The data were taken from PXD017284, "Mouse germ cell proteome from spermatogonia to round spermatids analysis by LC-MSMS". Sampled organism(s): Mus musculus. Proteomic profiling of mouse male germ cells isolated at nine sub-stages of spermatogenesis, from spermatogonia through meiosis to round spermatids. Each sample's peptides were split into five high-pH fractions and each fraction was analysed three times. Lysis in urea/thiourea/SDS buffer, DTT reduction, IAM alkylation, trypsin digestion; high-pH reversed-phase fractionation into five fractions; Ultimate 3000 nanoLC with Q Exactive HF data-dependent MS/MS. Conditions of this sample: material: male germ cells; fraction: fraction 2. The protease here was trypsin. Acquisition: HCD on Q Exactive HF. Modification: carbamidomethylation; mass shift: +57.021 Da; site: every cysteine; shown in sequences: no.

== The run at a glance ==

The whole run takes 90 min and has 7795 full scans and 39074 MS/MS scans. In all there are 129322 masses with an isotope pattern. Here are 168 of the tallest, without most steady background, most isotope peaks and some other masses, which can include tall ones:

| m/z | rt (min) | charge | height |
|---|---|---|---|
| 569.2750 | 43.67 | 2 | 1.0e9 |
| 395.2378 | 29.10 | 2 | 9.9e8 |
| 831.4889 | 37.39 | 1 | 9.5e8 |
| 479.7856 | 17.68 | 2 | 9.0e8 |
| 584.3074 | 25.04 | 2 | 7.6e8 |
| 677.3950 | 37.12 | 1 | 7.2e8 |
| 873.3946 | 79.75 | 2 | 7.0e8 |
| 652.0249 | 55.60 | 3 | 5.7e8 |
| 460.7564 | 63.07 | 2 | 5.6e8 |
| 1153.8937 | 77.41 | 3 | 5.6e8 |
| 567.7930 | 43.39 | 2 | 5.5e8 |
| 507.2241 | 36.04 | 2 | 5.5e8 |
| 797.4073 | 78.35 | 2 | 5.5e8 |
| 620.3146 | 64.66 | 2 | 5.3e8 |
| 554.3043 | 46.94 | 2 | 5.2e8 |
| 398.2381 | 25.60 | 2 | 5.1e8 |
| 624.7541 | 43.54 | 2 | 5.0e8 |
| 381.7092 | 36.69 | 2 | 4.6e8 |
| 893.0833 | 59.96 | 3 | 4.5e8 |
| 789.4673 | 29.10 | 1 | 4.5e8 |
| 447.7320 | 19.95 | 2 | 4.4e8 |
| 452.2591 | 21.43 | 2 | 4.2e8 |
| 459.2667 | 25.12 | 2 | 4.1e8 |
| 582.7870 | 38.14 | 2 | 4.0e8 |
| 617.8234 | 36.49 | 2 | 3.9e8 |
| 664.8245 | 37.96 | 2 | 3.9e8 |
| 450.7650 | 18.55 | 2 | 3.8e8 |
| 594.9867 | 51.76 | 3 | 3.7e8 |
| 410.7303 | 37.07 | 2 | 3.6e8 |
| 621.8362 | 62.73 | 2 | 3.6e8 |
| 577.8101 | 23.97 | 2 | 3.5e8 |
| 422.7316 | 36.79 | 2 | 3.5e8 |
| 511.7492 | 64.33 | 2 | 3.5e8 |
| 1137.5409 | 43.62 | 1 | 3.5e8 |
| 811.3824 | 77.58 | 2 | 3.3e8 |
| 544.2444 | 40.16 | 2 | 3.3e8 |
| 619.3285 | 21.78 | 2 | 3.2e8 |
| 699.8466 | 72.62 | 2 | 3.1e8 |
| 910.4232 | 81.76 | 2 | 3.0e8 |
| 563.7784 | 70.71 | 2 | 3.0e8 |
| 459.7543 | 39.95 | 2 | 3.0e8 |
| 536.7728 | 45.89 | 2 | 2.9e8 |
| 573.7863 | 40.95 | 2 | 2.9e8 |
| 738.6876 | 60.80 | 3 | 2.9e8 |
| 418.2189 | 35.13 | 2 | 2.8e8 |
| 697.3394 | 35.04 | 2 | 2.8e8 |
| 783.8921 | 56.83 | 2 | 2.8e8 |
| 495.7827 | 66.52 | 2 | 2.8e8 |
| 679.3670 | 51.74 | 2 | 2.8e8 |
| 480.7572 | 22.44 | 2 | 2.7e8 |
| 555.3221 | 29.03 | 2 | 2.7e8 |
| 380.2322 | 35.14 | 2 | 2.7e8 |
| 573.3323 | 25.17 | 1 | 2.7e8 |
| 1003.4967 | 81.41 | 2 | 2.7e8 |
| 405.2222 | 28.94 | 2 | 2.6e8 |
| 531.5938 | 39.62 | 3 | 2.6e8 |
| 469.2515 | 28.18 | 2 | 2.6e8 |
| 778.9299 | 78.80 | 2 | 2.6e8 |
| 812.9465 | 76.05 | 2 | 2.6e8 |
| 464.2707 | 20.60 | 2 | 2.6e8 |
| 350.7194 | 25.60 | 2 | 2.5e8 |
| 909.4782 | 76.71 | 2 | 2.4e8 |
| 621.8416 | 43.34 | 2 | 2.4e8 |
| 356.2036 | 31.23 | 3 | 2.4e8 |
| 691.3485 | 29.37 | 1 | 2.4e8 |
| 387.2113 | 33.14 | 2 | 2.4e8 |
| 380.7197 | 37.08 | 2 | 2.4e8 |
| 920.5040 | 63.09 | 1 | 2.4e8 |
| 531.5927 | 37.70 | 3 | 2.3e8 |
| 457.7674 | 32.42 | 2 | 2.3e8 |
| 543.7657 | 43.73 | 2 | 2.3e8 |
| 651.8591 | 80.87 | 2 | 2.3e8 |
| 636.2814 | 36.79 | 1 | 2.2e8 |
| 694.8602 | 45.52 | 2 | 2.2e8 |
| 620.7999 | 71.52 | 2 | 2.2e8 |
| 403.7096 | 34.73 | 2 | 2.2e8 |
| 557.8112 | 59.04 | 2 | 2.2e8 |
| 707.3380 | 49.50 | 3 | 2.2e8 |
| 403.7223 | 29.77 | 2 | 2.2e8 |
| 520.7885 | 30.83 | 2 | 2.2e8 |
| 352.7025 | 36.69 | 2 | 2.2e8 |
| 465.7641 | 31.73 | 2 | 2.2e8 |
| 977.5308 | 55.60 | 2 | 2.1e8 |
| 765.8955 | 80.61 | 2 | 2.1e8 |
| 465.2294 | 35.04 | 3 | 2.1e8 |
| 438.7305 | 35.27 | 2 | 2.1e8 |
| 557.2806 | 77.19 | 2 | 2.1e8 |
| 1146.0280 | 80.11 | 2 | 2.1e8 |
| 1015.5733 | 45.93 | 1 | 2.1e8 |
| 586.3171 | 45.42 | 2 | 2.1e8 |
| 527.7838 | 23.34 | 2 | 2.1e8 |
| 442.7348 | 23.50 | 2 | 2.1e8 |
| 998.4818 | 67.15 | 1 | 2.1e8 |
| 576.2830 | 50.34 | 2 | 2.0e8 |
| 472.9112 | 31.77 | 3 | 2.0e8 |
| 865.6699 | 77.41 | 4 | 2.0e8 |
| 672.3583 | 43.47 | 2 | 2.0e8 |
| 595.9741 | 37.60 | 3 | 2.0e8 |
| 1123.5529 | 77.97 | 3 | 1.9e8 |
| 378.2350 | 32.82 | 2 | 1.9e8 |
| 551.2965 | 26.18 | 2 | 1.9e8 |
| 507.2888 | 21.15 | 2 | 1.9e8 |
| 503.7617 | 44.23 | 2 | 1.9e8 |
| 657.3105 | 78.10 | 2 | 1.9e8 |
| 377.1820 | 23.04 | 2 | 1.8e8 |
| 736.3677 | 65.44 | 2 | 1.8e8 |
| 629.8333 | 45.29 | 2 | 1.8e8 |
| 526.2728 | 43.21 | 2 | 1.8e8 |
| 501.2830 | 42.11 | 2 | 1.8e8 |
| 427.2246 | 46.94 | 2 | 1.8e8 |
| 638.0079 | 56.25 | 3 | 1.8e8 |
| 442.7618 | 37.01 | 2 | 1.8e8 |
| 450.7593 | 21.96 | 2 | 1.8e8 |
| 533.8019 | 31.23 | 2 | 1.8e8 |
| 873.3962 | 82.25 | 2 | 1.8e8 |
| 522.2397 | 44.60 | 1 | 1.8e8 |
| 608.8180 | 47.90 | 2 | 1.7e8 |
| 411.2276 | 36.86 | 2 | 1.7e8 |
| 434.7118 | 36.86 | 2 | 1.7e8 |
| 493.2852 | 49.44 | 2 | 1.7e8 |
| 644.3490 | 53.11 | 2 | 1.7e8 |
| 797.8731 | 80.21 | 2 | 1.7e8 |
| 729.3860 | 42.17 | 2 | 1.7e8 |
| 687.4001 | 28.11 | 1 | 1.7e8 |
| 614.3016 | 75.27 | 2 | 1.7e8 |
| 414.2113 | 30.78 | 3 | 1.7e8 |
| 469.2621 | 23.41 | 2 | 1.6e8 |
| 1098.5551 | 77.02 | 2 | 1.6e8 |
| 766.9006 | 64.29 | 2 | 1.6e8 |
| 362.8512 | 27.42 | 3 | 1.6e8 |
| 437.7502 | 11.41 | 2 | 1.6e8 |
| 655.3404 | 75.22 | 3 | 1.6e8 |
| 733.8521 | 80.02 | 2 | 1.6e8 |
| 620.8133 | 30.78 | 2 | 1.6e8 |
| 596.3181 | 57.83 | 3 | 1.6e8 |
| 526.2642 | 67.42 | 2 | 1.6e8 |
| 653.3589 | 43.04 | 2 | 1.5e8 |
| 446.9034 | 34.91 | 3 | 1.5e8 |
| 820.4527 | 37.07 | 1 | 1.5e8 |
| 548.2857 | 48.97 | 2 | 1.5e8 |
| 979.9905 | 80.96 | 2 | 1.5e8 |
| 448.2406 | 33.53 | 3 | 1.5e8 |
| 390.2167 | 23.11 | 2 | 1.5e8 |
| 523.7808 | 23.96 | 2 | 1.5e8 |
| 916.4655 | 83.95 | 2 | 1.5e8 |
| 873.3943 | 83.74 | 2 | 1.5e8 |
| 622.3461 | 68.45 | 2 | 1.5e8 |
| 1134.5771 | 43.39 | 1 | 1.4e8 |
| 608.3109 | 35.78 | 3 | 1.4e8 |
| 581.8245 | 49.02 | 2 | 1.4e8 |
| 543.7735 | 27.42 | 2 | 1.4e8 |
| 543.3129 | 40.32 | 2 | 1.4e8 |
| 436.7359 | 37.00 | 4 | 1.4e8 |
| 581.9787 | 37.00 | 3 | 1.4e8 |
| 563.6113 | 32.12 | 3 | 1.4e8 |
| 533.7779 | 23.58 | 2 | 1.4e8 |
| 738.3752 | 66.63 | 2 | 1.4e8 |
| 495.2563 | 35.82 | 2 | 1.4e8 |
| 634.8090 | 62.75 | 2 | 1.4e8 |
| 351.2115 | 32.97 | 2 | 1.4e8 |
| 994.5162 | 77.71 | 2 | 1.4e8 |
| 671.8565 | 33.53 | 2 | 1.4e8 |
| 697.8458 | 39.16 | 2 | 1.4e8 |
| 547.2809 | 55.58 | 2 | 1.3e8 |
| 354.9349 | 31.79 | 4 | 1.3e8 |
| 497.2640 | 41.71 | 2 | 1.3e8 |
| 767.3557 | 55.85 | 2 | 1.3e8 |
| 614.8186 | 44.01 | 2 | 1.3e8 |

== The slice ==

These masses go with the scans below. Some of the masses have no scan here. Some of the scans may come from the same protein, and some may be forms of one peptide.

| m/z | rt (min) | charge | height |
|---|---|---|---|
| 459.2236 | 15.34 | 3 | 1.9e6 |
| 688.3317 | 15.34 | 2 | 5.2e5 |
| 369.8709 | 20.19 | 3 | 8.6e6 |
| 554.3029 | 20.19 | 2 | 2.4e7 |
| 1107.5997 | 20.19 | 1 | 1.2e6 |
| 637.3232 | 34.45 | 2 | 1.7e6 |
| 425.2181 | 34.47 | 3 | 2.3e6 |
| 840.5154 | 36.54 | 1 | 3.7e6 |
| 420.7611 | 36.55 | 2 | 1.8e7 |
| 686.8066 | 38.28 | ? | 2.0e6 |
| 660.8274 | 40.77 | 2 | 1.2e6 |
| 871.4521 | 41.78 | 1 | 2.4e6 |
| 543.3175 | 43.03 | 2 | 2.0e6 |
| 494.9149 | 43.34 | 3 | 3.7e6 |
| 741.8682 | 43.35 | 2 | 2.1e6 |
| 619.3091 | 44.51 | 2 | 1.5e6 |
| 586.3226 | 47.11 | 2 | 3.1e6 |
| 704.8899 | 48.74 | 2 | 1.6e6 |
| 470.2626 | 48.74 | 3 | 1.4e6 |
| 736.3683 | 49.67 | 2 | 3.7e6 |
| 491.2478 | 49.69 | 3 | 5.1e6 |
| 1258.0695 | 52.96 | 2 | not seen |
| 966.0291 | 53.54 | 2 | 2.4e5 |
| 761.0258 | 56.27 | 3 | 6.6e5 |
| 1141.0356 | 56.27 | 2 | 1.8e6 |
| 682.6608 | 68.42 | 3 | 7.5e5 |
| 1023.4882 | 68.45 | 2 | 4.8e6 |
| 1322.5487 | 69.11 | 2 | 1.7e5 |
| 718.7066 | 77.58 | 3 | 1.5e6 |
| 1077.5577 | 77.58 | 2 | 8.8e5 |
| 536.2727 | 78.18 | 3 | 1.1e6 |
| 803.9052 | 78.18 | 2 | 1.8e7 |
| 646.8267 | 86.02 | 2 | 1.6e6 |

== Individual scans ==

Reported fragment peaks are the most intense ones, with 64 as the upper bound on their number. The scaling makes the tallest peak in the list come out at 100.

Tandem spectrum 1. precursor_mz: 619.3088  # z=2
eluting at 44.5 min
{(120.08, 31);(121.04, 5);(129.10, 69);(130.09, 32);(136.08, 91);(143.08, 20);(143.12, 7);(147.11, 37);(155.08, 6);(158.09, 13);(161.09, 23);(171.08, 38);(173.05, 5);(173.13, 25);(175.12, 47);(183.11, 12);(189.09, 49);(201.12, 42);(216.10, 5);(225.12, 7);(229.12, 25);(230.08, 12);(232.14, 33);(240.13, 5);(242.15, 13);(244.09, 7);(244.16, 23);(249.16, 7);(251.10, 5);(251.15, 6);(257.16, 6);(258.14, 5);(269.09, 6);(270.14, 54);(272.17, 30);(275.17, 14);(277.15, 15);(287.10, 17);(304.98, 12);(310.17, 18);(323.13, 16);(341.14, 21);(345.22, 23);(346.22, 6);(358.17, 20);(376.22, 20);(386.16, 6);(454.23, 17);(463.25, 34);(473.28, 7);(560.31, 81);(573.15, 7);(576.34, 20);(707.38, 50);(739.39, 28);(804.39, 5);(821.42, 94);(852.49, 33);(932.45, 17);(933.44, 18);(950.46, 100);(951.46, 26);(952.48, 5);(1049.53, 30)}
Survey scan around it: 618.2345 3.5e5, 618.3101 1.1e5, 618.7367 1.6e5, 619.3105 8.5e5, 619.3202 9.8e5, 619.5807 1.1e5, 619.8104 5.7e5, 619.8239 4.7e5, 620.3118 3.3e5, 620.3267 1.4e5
Possible identities:
  STVENFSQLGR (very strong)
Protein: Nucleolar pre-ribosomal-associated protein 1 (Urb1, Q571H0)
What each peak is: imm. F = 120.08, y1-NH3 = 158.09, a2 = 161.09, b2-H2O = 171.08, int(TV-CO) = 173.13, y1 = 175.12, int(TV-H2O) = 183.11, b2 = 189.09, int(TV) = 201.12, int(SQ) = 216.10, int(VE) = 229.12, y2 = 232.14, int(QL) = 242.15, int(EN) = 244.09, b3-H2O = 270.14, y3 = 345.22, y4 = 473.28, y5 = 560.31, y6 = 707.38, y7 = 821.42, y8-H2O = 932.45, y8-NH3 = 933.44, y8 = 950.46, y9 = 1049.53

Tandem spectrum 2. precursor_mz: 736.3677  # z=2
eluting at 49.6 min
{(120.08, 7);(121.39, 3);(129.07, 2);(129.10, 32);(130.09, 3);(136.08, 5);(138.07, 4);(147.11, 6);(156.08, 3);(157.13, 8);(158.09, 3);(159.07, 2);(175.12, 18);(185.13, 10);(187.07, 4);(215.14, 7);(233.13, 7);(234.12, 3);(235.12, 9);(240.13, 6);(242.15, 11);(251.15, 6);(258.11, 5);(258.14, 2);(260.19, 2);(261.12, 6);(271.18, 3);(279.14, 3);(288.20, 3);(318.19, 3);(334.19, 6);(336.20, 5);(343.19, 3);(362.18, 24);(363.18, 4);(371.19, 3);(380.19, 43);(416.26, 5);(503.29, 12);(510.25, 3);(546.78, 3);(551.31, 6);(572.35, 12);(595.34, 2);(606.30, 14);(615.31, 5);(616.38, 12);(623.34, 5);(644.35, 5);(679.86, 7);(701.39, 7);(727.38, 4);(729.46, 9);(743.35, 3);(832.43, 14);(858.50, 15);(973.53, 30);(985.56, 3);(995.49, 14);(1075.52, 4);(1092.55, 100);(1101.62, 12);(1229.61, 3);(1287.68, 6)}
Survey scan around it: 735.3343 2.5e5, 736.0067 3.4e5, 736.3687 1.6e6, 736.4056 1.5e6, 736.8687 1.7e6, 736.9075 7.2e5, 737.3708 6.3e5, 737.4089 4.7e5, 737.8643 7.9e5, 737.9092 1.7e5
Possible identities:
  ELHPYMEGVQIR (very strong)
Protein: Nucleolar pre-ribosomal-associated protein 1 (Urb1, Q571H0)
What each peak is: imm. Y = 136.08, y1-NH3 = 158.09, int(EG-CO) = 159.07, y1 = 175.12, int(EG) = 187.07, a2 = 215.14, int(PY-CO) = 233.13, int(HP) = 235.12, int(QI) = 242.15, int(LH) = 251.15, int(PY) = 261.12, y2-NH3 = 271.18, y2 = 288.20, b3-H2O = 362.18, b3 = 380.19, y3 = 416.26, y9 2+ = 546.78, y5 = 572.35, y10-H2O 2+ = 606.30, y10 2+ = 615.31, y6 = 701.39, y7 = 832.43, y8 = 995.49, y9-NH3 = 1075.52, y9 = 1092.55, y10 = 1229.61

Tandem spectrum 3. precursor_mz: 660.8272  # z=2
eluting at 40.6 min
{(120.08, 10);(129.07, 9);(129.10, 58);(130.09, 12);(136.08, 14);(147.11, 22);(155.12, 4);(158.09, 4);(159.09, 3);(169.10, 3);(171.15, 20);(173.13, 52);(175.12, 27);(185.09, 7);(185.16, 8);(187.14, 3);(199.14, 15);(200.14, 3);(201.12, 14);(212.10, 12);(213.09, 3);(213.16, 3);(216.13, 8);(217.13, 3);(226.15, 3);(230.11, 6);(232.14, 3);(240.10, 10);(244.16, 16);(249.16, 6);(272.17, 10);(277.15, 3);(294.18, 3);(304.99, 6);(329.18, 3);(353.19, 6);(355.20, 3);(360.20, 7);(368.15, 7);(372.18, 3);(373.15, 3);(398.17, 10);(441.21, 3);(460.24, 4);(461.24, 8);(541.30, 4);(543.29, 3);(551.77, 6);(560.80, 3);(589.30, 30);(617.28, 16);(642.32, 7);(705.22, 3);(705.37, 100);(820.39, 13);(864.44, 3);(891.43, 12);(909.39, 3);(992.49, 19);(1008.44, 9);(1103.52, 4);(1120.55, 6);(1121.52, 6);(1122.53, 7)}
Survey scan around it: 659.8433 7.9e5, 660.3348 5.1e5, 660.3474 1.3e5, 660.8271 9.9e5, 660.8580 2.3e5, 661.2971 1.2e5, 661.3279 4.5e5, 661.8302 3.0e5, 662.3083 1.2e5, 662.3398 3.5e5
Possible identities:
  TVQTADPFTGAGR (very strong)
Protein: Phospholipase A-2-activating protein (Plaa, P27612)
What each peak is: imm. F = 120.08, int(GA) = 129.07, y1-NH3 = 158.09, a2 = 173.13, y1 = 175.12, int(DP-CO) = 185.09, b2 = 201.12, int(QT-H2O) = 212.10, int(DP) = 213.09, int(QT) = 230.11, y2 = 232.14, b3 = 329.18, y7 2+ = 353.19, y4 = 360.20, y5 = 461.24, y11-H2O 2+ = 551.77, y7 = 705.37, y8 = 820.39, y9 = 891.43, y10 = 992.49, y11-NH3 = 1103.52, y11 = 1120.55

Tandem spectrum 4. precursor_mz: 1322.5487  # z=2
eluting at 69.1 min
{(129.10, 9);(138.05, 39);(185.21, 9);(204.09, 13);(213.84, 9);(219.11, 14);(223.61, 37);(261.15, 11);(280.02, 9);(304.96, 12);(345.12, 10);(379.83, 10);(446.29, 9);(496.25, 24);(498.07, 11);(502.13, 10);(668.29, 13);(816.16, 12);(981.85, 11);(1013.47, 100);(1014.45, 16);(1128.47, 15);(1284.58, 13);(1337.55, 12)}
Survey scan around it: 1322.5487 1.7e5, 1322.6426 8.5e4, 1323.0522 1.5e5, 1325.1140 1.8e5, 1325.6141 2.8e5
Possible identities:
  YMPGSAGMDTTM[+15.9949]TGVDPFTGN[+0.9840]SAYR (very weak)
  YMPGSAGM[+15.9949]DTTMTGVDPFTGN[+0.9840]SAYR (very weak)
  YM[+15.9949]PGSAGMDTTMTGVDPFTGN[+0.9840]SAYR (very weak)
  YMP[+15.9949]GSAGMDTTMTGVDPFTGN[+0.9840]SAYR (very weak)
Localization is not certain.
Protein: Phospholipase A-2-activating protein (Plaa, P27612), if the peptide is right
What each peak is, assuming the first: y4 = 496.25, y6 = 668.29, y9 = 1013.47, y12 = 1284.58

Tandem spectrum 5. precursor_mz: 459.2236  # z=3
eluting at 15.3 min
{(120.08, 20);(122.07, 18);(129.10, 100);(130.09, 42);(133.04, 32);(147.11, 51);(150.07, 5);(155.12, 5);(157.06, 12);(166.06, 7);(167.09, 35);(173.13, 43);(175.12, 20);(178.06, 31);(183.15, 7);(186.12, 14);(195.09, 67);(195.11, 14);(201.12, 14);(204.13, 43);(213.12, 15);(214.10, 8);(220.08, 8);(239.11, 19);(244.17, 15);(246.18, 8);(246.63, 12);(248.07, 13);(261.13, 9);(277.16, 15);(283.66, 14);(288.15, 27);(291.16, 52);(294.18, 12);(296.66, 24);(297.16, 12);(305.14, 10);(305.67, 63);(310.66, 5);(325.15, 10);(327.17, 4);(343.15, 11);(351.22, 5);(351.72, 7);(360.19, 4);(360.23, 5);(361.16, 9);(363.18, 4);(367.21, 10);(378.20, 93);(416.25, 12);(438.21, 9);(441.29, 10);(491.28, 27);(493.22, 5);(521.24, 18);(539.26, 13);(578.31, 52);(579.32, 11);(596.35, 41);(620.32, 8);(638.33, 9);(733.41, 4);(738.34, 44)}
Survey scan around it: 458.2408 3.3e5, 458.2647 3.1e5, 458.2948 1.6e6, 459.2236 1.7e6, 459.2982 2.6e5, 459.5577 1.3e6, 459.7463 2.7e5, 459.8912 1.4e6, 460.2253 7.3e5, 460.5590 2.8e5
Possible identities:
  GHKDTVCSLSSGK (very strong)
Protein: Phospholipase A-2-activating protein (Plaa, P27612)
What each peak is: y1-H2O = 129.10, y1-NH3 = 130.09, imm. C(cam) = 133.04, y1 = 147.11, a2 = 167.09, int(TV-CO) = 173.13, y2-H2O = 186.12, b2 = 195.09, int(TV) = 201.12, y2 = 204.13, int(CS-CO) = 220.08, int(CS) = 248.07, b5-H2O 2+ = 261.13, y3 = 291.16, b6-H2O 2+ = 310.66, y4-H2O = 360.19, int(TVC) = 361.16, y4 = 378.20, b4 = 438.21, y5 = 491.28, b5-H2O = 521.24, b5 = 539.26, y6 = 578.31, b6-H2O = 620.32, b6 = 638.33, y7 = 738.34

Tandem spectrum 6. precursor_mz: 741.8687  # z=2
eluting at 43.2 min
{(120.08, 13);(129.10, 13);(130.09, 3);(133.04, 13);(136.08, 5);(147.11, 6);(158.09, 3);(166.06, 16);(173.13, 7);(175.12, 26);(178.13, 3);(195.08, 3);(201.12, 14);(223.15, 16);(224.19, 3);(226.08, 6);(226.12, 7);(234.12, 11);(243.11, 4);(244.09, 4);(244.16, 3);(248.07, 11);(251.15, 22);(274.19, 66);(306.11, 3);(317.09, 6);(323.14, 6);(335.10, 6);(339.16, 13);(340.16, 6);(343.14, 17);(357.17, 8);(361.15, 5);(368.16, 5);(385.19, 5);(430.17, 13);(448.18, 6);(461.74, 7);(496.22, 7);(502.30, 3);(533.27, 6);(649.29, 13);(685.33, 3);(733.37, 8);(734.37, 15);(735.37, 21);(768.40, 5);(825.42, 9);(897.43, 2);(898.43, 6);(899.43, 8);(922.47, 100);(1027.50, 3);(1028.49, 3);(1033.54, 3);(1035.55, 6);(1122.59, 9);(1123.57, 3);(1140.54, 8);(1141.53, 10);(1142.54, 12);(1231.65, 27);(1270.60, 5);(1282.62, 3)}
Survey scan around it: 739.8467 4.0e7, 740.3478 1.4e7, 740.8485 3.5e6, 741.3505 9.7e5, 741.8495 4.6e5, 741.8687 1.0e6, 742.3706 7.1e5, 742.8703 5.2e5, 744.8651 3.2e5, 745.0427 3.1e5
Possible identities:
  LSCSLPGHELDVR (very strong)
Protein: Phospholipase A-2-activating protein (Plaa, P27612)
What each peak is: imm. C(cam) = 133.04, y1-NH3 = 158.09, a2 = 173.13, y1 = 175.12, b2 = 201.12, int(SC) = 248.07, y2 = 274.19, int(SCS-H2O) = 317.09, int(SCS) = 335.10, b3-H2O = 343.14, b3 = 361.15, b4-H2O = 430.17, b4 = 448.18, y8 2+ = 461.74, y4 = 502.30, int(PGHELD) = 649.29, y12 2+ = 685.33, y6 = 768.40, y7 = 825.42, y8 = 922.47, y9 = 1035.55, y10 = 1122.59, y11 = 1282.62

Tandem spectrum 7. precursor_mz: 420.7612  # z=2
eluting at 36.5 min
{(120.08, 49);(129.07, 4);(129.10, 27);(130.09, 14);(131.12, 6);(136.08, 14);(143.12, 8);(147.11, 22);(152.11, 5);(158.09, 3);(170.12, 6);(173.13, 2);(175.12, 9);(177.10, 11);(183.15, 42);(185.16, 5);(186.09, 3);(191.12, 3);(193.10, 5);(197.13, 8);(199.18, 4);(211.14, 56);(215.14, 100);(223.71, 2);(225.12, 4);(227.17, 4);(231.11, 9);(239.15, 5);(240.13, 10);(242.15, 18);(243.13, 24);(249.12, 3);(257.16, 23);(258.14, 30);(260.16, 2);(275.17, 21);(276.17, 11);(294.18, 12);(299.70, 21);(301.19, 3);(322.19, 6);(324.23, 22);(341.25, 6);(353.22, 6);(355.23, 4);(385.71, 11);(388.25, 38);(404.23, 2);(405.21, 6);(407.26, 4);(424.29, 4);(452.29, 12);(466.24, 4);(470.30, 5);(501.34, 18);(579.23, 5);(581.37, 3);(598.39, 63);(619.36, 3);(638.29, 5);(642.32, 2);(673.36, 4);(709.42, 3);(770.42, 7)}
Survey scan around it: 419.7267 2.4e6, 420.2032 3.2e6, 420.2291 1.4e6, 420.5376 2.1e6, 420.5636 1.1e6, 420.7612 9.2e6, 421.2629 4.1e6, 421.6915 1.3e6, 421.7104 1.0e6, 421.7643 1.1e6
Possible identities:
  LEPLLQK (very strong)
Protein: Paraneoplastic antigen-like protein 5 (Pnma5, Q5DTT8) (or a close relative)
What each peak is: y1-H2O = 129.10, y1-NH3 = 130.09, y1 = 147.11, int(PL-CO) = 183.15, int(LL-CO) = 199.18, int(PL) = 211.14, a2 = 215.14, b2-H2O = 225.12, int(LL) = 227.17, int(LQ) = 242.15, b2 = 243.13, y2-H2O = 257.16, y2-NH3 = 258.14, y2 = 275.17, y5 2+ = 299.70, int(PLL) = 324.23, int(LLQ) = 355.23, y3 = 388.25, int(PLLQ) = 452.29, y4 = 501.34, y5-NH3 = 581.37, y5 = 598.39, y6-H2O = 709.42

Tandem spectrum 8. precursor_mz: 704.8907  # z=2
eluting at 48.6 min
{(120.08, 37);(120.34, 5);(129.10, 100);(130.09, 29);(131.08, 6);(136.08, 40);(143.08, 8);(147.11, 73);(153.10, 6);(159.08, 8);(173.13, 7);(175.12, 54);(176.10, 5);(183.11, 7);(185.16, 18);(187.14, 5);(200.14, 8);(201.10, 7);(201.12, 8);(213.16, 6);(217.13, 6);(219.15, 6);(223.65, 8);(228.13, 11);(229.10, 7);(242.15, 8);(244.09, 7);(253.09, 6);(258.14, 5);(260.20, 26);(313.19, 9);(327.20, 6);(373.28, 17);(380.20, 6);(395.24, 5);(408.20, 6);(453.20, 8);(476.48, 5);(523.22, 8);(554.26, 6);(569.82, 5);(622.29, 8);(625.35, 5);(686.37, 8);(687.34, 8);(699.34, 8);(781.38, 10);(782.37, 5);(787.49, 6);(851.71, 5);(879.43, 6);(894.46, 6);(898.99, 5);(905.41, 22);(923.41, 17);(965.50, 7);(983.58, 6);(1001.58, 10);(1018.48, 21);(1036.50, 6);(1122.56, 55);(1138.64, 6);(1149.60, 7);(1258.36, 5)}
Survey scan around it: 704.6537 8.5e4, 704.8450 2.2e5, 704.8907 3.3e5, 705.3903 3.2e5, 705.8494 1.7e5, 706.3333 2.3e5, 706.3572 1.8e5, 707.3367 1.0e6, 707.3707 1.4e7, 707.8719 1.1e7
Possible identities:
  AAQHDVAETILLK (very strong)
Protein: Nucleolar pre-ribosomal-associated protein 1 (Urb1, Q571H0)
What each peak is: y1-H2O = 129.10, y1-NH3 = 130.09, b2 = 143.08, y1 = 147.11, y2 = 260.20, y3 = 373.28, a4 = 380.20, b4 = 408.20, b9-H2O 2+ = 453.20, b5 = 523.22, y10 2+ = 569.82, b6 = 622.29, y11-NH3 2+ = 625.35, y7 = 787.49, b9-H2O = 905.41, b9 = 923.41, y9-H2O = 983.58, y9 = 1001.58, b10-H2O = 1018.48, b10 = 1036.50, y10 = 1138.64, b11 = 1149.60
Probable second peptide in the scan: TGQPMINLYTDR, 2+, precursor 704.84. Ions: b2 = 159.08, y1 = 175.12, y4 = 554.26, y6 = 781.38, y7 = 894.46, y9 = 1122.56

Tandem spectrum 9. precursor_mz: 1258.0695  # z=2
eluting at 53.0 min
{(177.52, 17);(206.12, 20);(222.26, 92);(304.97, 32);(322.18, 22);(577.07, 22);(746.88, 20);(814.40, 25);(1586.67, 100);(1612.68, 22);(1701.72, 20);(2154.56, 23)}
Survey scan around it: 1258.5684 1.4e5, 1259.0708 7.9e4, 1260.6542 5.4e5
Possible identities:
  LTALDYHNPSGFNCKDETEFR selected as M+1 (weak)
Protein: RNA transcription, translation and transport factor protein (RTRAF, Q9CQE8), if the peptide is right
What each peak is: y2 = 322.18, b7 = 814.40, y13 = 1586.67

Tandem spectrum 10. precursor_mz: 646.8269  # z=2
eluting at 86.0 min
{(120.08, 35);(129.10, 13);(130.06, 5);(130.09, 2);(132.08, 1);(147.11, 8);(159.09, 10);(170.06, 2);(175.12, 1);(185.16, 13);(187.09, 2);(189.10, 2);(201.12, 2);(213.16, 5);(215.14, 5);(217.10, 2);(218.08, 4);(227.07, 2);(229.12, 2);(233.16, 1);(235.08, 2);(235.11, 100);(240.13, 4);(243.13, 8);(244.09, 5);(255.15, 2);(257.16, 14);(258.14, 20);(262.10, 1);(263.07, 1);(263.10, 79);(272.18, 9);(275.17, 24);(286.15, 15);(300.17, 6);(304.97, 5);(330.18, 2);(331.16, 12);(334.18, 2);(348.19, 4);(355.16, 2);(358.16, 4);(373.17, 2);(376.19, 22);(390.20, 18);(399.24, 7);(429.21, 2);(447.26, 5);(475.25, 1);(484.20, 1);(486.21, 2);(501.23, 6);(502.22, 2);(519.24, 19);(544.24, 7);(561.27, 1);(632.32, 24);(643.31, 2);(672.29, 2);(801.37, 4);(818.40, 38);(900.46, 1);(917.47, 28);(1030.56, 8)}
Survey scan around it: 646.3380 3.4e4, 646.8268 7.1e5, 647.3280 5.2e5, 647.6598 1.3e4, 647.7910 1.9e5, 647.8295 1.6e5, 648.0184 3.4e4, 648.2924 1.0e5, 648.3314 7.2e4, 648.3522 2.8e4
Possible identities:
  N[+0.9840]FIVWLEDQK (very strong)
Protein: RNA transcription, translation and transport factor protein (RTRAF, Q9CQE8)
What each peak is: imm. F = 120.08, y1-H2O = 129.10, y1-NH3 = 130.09, y1 = 147.11, imm. W = 159.09, int(IV-CO) = 185.16, int(IV) = 213.16, int(LE-CO) = 215.14, a2 = 235.11, int(LE) = 243.13, int(DQ) = 244.09, y2-H2O = 257.16, y2-NH3 = 258.14, b2 = 263.10, int(WL-CO) = 272.18, y2 = 275.17, int(VW) = 286.15, int(WL) = 300.17, a3 = 348.19, y3-NH3 = 373.17, b3 = 376.19, y3 = 390.20, int(IVW) = 399.24, int(WLE) = 429.21, a4 = 447.26, b4 = 475.25, y4-H2O = 501.23, y4 = 519.24, int(WLED) = 544.24, y5 = 632.32, y6-NH3 = 801.37, y6 = 818.40, y7 = 917.47, y8 = 1030.56

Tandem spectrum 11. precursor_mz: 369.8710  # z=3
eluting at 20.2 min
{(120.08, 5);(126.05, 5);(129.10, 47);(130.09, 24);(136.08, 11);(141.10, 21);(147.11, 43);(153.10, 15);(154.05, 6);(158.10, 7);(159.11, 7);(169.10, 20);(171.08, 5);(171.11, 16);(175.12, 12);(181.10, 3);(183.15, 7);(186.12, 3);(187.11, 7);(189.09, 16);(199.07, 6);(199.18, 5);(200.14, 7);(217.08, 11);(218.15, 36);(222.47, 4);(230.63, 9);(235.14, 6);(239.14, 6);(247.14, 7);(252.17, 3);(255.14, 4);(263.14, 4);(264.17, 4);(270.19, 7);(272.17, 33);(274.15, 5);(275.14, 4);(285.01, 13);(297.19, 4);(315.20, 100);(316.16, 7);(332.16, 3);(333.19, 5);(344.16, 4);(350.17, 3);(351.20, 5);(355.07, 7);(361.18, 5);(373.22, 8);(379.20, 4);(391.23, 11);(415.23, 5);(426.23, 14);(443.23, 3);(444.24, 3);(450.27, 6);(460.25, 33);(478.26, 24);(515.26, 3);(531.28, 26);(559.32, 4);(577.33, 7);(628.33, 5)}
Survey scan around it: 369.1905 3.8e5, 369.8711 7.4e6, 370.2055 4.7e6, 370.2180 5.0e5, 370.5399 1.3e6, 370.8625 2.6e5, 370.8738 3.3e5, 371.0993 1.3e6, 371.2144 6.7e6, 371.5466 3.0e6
Possible identities:
  KYVSVSEPAK (very strong)
Protein: Phospholipase A-2-activating protein (Plaa, P27612)
What each peak is: y1-H2O = 129.10, y1-NH3 = 130.09, imm. Y = 136.08, int(PA-CO) = 141.10, y1 = 147.11, y3 2+ = 158.10, int(VS-CO) = 159.11, int(PA) = 169.10, int(VS) = 187.11, int(SE-CO) = 189.09, int(SE-H2O) = 199.07, y2-H2O = 200.14, int(SE) = 217.08, y2 = 218.15, b4-H2O 2+ = 230.63, int(YV-CO) = 235.14, int(YV) = 263.14, a2 = 264.17, b2-H2O = 274.15, b2-NH3 = 275.14, y3-H2O = 297.19, y3 = 315.20, int(YVS-H2O) = 332.16, int(YVS) = 350.17, b3-H2O = 373.22, b3 = 391.23, y4-H2O = 426.23, y4 = 444.24, a4 = 450.27, b4-H2O = 460.25, b4 = 478.26, y5 = 531.28, b5-H2O = 559.32, b5 = 577.33

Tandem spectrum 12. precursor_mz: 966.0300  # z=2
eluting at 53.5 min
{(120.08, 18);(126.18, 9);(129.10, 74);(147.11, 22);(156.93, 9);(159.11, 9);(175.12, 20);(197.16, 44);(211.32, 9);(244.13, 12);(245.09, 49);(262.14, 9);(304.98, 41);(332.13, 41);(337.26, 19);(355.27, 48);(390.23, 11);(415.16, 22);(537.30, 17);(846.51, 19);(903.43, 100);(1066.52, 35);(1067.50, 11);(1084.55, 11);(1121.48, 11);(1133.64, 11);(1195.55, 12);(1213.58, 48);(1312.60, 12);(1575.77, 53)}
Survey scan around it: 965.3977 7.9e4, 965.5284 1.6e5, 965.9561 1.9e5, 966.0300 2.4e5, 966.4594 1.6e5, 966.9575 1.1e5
Possible identities:
  KLLPTEDTGEPLVFKDK selected as M+1 (strong)
Protein: Nucleolar pre-ribosomal-associated protein 1 (Urb1, Q571H0)
What each peak is: imm. F = 120.08, y1-H2O = 129.10, y1 = 147.11, y2-H2O = 244.13, y2 = 262.14, b3-H2O = 337.26, b3 = 355.27, y3 = 390.23, y4 = 537.30, y7 = 846.51, b10 = 1084.55

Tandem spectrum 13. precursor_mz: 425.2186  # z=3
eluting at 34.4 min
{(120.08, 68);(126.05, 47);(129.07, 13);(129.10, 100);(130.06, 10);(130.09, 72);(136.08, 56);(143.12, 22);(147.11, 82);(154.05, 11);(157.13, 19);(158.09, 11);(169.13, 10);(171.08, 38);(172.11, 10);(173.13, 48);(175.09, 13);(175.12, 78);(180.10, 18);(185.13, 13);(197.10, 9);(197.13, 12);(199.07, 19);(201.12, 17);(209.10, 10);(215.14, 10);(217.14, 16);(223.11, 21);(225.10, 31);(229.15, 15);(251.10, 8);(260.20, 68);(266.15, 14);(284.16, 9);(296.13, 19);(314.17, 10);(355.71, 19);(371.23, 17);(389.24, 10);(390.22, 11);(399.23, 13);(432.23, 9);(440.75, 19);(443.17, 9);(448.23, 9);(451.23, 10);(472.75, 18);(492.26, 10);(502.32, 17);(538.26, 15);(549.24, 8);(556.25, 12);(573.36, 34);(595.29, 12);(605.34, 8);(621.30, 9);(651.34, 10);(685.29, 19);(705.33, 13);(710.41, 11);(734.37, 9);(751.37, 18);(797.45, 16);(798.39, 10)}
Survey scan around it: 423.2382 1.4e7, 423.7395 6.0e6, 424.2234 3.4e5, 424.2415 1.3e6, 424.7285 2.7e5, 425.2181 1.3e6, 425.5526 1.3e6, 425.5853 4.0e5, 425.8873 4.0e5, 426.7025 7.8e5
Possible identities:
  ESLM[+15.9949]SHAIELK (very strong)
Protein: Phospholipase A-2-activating protein (Plaa, P27612)
What each peak is: y1-H2O = 129.10, y1-NH3 = 130.09, y1 = 147.11, b2-H2O = 199.07, y2 = 260.20, int(SHA) = 296.13, int(AIE) = 314.17, y6 2+ = 355.71, y3-H2O = 371.23, y3 = 389.24, y7-H2O 2+ = 390.22, y7 2+ = 399.23, y8-CH4SO 2+ = 440.75, int(M[+15.9949]SHA) = 443.17, int(HAIE) = 451.23, y8 2+ = 472.75, y4 = 502.32, y5 = 573.36, y6 = 710.41, y7 = 797.45

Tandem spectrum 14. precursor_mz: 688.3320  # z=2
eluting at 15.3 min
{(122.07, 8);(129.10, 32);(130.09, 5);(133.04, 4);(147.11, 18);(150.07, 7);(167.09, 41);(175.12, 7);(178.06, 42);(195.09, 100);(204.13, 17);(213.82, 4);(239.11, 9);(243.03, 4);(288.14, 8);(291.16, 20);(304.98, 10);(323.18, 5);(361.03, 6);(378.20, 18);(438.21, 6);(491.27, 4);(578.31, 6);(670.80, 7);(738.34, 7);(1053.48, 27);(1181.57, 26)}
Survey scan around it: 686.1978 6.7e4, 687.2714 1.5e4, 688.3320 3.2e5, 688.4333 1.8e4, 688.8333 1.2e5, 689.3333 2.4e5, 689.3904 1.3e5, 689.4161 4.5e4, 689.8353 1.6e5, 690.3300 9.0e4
The same neutral mass as scan 5, at another charge and at about the same time. The peaks in common include that scan's b4, y1, y2, y3, y4, y5, y6 and y7.
Possible identities:
  GHKDTVCSLSSGK (very strong)
Protein: Phospholipase A-2-activating protein (Plaa, P27612)
What each peak is: y1-H2O = 129.10, y1-NH3 = 130.09, imm. C(cam) = 133.04, y1 = 147.11, a2 = 167.09, b2 = 195.09, y2 = 204.13, y3 = 291.16, b3 = 323.18, y4 = 378.20, b4 = 438.21, y5 = 491.27, y6 = 578.31, y7 = 738.34, y10 = 1053.48, y11 = 1181.57

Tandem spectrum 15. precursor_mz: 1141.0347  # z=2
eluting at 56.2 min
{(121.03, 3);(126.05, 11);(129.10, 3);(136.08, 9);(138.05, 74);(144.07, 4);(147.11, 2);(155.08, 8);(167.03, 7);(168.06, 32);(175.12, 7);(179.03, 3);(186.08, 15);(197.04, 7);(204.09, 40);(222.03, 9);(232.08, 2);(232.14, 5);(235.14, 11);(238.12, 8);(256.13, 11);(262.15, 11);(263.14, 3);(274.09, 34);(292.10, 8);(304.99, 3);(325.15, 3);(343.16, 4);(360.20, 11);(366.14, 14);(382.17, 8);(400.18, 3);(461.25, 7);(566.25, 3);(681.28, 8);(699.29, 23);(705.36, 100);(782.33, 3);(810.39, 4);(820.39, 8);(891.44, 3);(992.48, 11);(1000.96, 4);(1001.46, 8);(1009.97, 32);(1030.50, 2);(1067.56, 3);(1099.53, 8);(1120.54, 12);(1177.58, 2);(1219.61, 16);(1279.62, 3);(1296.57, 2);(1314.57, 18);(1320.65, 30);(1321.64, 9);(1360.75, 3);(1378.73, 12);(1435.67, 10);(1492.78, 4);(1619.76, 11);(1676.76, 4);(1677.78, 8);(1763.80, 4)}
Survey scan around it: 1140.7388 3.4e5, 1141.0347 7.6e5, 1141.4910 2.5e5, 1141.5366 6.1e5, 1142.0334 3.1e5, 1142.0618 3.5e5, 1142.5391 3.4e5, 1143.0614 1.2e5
Compared with scan 3, this peptide measures about 960.41 Da heavier. Recurring here: scan 3's y1, y2, y5, y7, y8, y9, y10 and y11.
Possible identities:
  YVPGTSGPSN[+0.9840]TVQTADPFTGAGR (very strong)
Protein: Phospholipase A-2-activating protein (Plaa, P27612)
What each peak is: imm. Y = 136.08, int(PG) = 155.08, y1 = 175.12, y2 = 232.14, a2 = 235.14, int(PGT-H2O) = 238.12, int(PGT) = 256.13, b2 = 263.14, int(PGTS) = 343.16, b3 = 360.20, int(PGTSG) = 400.18, y5 = 461.25, y7 = 705.36, y16 2+ = 810.39, y8 = 820.39, y9 = 891.44, y10 = 992.48, y21-H2O 2+ = 1000.96, y21-NH3 2+ = 1001.46, y21 2+ = 1009.97, y11 = 1120.54, y12 = 1219.61, y13 = 1320.65, y14 = 1435.67, y16 = 1619.76, y17 = 1676.76, y18 = 1763.80

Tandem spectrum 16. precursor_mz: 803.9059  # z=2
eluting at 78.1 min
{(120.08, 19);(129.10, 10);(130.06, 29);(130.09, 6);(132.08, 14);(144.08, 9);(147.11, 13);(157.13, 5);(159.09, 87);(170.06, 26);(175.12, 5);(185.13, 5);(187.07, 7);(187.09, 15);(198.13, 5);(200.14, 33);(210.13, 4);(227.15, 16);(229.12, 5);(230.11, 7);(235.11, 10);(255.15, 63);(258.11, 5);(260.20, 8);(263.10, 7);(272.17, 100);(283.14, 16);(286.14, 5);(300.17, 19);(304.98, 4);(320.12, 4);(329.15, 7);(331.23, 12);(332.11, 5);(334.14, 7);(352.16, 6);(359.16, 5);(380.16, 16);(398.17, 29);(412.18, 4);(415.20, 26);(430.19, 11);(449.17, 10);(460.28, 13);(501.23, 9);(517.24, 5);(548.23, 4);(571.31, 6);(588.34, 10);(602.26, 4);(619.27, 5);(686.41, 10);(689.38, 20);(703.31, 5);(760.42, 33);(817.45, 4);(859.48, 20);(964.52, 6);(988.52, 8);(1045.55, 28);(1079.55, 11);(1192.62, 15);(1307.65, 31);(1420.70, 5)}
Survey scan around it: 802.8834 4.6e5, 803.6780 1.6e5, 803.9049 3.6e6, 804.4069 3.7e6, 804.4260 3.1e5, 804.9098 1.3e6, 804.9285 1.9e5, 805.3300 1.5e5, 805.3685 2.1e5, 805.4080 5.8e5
Possible identities:
  WLDFGEVATQEALK (very strong)
Protein: Abasic site processing protein HMCES (Hmces, Q8R1M0)
What each peak is: imm. F = 120.08, y1-H2O = 129.10, y1-NH3 = 130.09, y1 = 147.11, int(AL-CO) = 157.13, imm. W = 159.09, int(AL) = 185.13, int(GE) = 187.07, int(LD) = 229.12, int(TQ) = 230.11, int(DF-CO) = 235.11, int(QE) = 258.11, y2 = 260.20, int(DF) = 263.10, a2 = 272.17, int(GEV) = 286.14, b2 = 300.17, int(DFG) = 320.12, int(QEA) = 329.15, y3 = 331.23, int(FGE) = 334.14, int(TQE) = 359.16, b3 = 415.20, int(ATQE) = 430.19, int(DFGE) = 449.17, y4 = 460.28, y5-NH3 = 571.31, y5 = 588.34, y6 = 689.38, y7 = 760.42, y8 = 859.48, y9 = 988.52, y10 = 1045.55, y11 = 1192.62, y12 = 1307.65

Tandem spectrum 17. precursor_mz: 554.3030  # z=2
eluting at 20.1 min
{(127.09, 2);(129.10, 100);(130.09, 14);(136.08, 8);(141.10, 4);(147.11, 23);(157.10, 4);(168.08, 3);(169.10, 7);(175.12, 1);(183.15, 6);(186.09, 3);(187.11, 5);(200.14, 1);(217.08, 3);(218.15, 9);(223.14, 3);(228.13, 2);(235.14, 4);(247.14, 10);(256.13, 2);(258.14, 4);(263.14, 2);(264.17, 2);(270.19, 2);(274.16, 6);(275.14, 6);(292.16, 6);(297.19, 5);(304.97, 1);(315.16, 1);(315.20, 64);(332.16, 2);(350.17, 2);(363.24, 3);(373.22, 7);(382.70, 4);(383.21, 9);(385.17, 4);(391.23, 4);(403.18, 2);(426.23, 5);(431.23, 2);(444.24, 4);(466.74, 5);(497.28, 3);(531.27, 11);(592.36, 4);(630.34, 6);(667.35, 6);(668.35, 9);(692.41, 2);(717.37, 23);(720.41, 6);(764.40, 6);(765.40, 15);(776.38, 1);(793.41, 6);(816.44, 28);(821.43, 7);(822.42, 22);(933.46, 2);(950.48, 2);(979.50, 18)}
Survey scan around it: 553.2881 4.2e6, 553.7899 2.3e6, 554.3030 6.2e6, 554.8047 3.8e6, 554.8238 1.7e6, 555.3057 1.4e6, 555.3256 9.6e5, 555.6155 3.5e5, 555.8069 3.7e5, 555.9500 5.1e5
Same neutral mass as scan 11, in a different charge state and at about the same time. The peaks in common include scan 11's b3, y1, y2, y3, y4 and y5.
Possible identities:
  KYVSVSEPAK (very strong)
Protein: Phospholipase A-2-activating protein (Plaa, P27612)
What each peak is: y1-H2O = 129.10, y1-NH3 = 130.09, imm. Y = 136.08, int(PA-CO) = 141.10, y1 = 147.11, int(PA) = 169.10, int(VS) = 187.11, y2-H2O = 200.14, int(SE) = 217.08, y2 = 218.15, int(YV-CO) = 235.14, int(YV) = 263.14, a2 = 264.17, b2-H2O = 274.16, b2-NH3 = 275.14, b2 = 292.16, y3-H2O = 297.19, y3 = 315.20, int(YVS-H2O) = 332.16, int(YVS) = 350.17, a3 = 363.24, b3-H2O = 373.22, int(SEPA) = 385.17, b3 = 391.23, int(SVSE) = 403.18, y4-H2O = 426.23, y4 = 444.24, y5 = 531.27, y6 = 630.34, y7 = 717.37, b7-NH3 = 776.38, b7 = 793.41, y8 = 816.44, y9 = 979.50

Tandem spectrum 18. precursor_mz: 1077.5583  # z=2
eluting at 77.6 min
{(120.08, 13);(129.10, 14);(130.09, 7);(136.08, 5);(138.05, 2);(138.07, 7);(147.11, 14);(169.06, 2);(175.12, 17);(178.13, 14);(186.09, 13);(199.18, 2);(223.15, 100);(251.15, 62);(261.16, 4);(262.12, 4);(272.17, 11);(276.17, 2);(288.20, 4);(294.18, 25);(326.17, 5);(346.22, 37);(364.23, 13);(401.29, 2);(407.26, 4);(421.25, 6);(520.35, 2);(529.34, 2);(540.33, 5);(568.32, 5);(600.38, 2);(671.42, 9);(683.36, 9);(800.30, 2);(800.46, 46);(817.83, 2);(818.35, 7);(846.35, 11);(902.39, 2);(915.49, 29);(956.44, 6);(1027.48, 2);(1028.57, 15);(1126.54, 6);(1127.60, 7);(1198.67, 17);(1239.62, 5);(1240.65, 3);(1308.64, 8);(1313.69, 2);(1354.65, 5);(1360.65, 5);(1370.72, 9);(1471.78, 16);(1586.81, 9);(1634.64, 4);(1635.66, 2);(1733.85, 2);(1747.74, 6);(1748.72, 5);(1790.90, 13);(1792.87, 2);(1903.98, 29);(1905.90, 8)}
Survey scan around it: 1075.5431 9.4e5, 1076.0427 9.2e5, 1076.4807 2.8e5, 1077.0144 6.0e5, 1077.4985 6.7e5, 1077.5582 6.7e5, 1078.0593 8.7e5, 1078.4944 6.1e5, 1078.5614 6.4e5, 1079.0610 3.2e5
Possible identities:
  HILGFDTGDAVLN[+0.9840]EAAQILR (very strong)
Protein: RNA transcription, translation and transport factor protein (RTRAF, Q9CQE8)
What each peak is: imm. F = 120.08, y1 = 175.12, a2 = 223.15, b2 = 251.15, y2 = 288.20, b3-H2O = 346.22, b3 = 364.23, y3 = 401.29, b4 = 421.25, y4 = 529.34, a5 = 540.33, b5 = 568.32, y5 = 600.38, y6 = 671.42, b6 = 683.36, y7 = 800.46, y8 = 915.49, b9 = 956.44, b10 = 1027.48, y9 = 1028.57, b11 = 1126.54, y11 = 1198.67, b12 = 1239.62, y12 = 1313.69, b13 = 1354.65, y13 = 1370.72, y14 = 1471.78, y15 = 1586.81, y16 = 1733.85, y17 = 1790.90, y18 = 1903.98

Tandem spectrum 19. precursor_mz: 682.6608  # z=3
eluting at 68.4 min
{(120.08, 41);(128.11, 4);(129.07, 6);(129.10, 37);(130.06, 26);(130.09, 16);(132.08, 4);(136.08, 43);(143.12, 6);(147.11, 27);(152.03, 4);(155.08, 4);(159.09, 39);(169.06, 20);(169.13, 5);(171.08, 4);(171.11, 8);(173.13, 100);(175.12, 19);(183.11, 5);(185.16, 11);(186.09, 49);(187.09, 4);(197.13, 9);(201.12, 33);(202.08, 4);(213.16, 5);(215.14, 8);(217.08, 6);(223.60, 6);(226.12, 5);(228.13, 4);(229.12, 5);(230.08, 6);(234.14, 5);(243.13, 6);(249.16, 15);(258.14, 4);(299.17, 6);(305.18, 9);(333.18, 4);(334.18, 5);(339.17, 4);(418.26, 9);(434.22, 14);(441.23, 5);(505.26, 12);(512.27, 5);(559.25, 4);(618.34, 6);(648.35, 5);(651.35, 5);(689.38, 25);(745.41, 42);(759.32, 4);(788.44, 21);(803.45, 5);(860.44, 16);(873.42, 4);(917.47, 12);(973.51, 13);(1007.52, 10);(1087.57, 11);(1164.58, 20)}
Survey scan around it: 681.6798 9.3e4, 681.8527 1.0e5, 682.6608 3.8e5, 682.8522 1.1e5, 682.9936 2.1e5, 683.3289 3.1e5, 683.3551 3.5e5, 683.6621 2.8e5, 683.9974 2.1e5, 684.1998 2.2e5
Possible identities:
  GQLGSSNDWQLDPTELASK (very strong)
Protein: Kynurenine--oxoglutarate transaminase 1 (Kyat1, Q8BTY1)
What each peak is: y1-H2O = 129.10, y1-NH3 = 130.09, y1 = 147.11, imm. W = 159.09, b2-NH3 = 169.06, b2 = 186.09, b2 M+1 = 187.09, y4-NH3 2+ = 201.12, y2 = 234.14, int(LGS) = 258.14, b3 = 299.17, y3 = 305.18, b4-NH3 = 339.17, y4 = 418.26, int(PTEL) = 441.23, int(PTELA) = 512.27, y6 = 648.35, y7 = 745.41, b8 = 759.32, y8 = 860.44, y9 = 973.51
Probable second peptide in the scan: TVDNFVALATGEK, 2+, precursor 682.85. Ions: y3 = 333.18, y4 = 434.22, y5 = 505.26, y6 = 618.34, y7 = 689.38, y8 = 788.44, y11 = 1164.58

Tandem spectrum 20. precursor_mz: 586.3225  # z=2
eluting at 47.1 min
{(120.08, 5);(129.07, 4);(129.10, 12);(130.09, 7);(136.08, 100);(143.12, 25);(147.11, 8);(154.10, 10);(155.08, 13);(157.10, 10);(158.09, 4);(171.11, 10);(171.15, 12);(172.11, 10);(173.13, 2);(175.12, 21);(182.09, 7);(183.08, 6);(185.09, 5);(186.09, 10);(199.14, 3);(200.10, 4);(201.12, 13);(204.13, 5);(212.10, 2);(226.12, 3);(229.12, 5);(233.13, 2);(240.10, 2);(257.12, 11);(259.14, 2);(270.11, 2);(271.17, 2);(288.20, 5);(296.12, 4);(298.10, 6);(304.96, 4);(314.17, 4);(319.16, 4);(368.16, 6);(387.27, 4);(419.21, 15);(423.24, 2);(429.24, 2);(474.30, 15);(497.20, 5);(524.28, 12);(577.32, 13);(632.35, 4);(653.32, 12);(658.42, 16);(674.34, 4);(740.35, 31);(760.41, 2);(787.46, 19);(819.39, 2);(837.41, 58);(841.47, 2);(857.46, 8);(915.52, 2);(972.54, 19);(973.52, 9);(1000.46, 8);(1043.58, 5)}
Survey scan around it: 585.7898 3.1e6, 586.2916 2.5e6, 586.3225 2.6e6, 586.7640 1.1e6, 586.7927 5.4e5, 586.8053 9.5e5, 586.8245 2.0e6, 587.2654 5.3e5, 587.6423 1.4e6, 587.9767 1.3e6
Possible identities:
  QAGQEALSVLR (very strong)
Protein: Methyltransferase HEMK2 (Hemk2, Q6SKR2)
What each peak is: y1-NH3 = 158.09, a2 = 172.11, y1 = 175.12, b2-H2O = 182.09, b2-NH3 = 183.08, b2 = 200.10, b3-NH3 = 240.10, b3 = 257.12, y2-NH3 = 271.17, y2 = 288.20, int(EAL) = 314.17, b4-NH3 = 368.16, y3 = 387.27, y4 = 474.30, b5-NH3 = 497.20, precursor-H2O 2+ = 577.32, y6 = 658.42, y7 = 787.46, y8 = 915.52, y9 = 972.54, y10 = 1043.58

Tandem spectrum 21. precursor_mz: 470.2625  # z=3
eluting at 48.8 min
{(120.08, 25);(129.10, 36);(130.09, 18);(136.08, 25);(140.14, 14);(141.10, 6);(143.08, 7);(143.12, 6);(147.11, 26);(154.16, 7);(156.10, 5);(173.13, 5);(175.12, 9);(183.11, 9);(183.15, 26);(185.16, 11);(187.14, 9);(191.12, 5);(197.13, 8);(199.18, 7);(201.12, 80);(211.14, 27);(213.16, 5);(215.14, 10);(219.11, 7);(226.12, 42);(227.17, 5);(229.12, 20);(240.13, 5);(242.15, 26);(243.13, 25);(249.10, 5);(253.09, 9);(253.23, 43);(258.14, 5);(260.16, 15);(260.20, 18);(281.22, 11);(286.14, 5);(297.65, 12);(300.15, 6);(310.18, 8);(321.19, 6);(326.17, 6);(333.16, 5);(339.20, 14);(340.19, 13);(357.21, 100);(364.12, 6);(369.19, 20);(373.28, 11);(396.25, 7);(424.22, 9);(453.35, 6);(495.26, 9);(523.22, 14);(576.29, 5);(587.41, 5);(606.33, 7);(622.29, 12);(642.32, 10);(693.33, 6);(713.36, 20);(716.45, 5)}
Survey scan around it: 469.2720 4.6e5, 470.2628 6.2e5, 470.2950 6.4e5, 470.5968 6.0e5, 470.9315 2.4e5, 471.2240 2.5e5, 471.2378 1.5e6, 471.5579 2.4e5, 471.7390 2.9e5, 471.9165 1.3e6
Same neutral mass as scan 8, at another charge and at about the same time. Recurring here: that scan's b2, b5, b6, y1, y2 and y3.
Possible identities:
  AAQHDVAETILLK (strong)
Protein: Nucleolar pre-ribosomal-associated protein 1 (Urb1, Q571H0)
What each peak is: y1-H2O = 129.10, y1-NH3 = 130.09, b2 = 143.08, y1 = 147.11, y3 2+ = 187.14, y2 = 260.20, y3 = 373.28, b5 = 523.22, y5 = 587.41, b6 = 622.29, b7 = 693.33, y6 = 716.45

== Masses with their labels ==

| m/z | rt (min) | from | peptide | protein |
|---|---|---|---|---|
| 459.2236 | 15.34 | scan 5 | GHKDTVCSLSSGK | Plaa |
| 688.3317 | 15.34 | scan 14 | GHKDTVCSLSSGK | Plaa |
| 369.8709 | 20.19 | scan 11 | KYVSVSEPAK | Plaa |
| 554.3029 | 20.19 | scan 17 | KYVSVSEPAK | Plaa |
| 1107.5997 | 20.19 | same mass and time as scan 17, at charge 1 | KYVSVSEPAK | Plaa |
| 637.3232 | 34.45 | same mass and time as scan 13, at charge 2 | ESLM[+15.9949]SHAIELK | Plaa |
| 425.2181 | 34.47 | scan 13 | ESLM[+15.9949]SHAIELK | Plaa |
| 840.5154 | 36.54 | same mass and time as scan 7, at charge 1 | LEPLLQK | Pnma5 (or a close relative) |
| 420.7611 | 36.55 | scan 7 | LEPLLQK | Pnma5 (or a close relative) |
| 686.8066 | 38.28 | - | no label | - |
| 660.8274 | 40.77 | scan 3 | TVQTADPFTGAGR | Plaa |
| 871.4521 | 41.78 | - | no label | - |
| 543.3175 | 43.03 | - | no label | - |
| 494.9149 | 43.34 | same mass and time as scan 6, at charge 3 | LSCSLPGHELDVR | Plaa |
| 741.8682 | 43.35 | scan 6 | LSCSLPGHELDVR | Plaa |
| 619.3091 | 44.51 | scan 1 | STVENFSQLGR | Urb1 |
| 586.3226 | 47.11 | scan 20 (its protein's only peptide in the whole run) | QAGQEALSVLR | Hemk2 (rests on one peptide) |
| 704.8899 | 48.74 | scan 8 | AAQHDVAETILLK | Urb1 |
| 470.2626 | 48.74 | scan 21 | AAQHDVAETILLK | Urb1 |
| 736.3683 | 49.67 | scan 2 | ELHPYMEGVQIR | Urb1 |
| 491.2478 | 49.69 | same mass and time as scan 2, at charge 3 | ELHPYMEGVQIR | Urb1 |
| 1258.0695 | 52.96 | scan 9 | LTALDYHNPSGFNCKDETEFR selected as M+1 (uncertain) | RTRAF, if the peptide is right |
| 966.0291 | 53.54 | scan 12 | KLLPTEDTGEPLVFKDK selected as M+1 | Urb1 |
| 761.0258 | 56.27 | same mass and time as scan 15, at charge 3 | YVPGTSGPSN[+0.9840]TVQTADPFTGAGR | Plaa |
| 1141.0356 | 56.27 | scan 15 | YVPGTSGPSN[+0.9840]TVQTADPFTGAGR | Plaa |
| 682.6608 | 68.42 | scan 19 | GQLGSSNDWQLDPTELASK | Kyat1 |
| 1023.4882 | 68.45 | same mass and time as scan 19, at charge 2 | GQLGSSNDWQLDPTELASK | Kyat1 |
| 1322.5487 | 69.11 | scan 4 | YMPGSAGMDTTM[+15.9949]TGVDPFTGN[+0.9840]SAYR (only a guess) | Plaa, if the peptide is right |
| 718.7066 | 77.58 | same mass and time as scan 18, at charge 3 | HILGFDTGDAVLN[+0.9840]EAAQILR | RTRAF |
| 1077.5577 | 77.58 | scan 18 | HILGFDTGDAVLN[+0.9840]EAAQILR | RTRAF |
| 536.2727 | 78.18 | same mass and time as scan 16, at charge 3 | WLDFGEVATQEALK | Hmces |
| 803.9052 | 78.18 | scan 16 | WLDFGEVATQEALK | Hmces |
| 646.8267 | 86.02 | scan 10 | N[+0.9840]FIVWLEDQK | RTRAF |

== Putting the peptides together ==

- Scans 1, 2, 8, 12 and 21: 4 peptides of Nucleolar pre-ribosomal-associated protein 1 (Urb1, Q571H0). These scans cover residues 543-555, 936-946, 1108-1119 and 1611-1627 of its 2274 residues.
- Scans 3, 5, 6, 11, 13, 14, 15 and 17: 6 peptides of Phospholipase A-2-activating protein (Plaa, P27612). These scans cover residues 10-22, 110-122, 477-499, 680-690 and 773-782 of its 794 residues. Scan 4 may belong here too.
- Scans 10 and 18: 2 peptides of RNA transcription, translation and transport factor protein (RTRAF, Q9CQE8). These scans cover residues 27-36 and 186-205 of its 244 residues. Scan 9 may belong here too.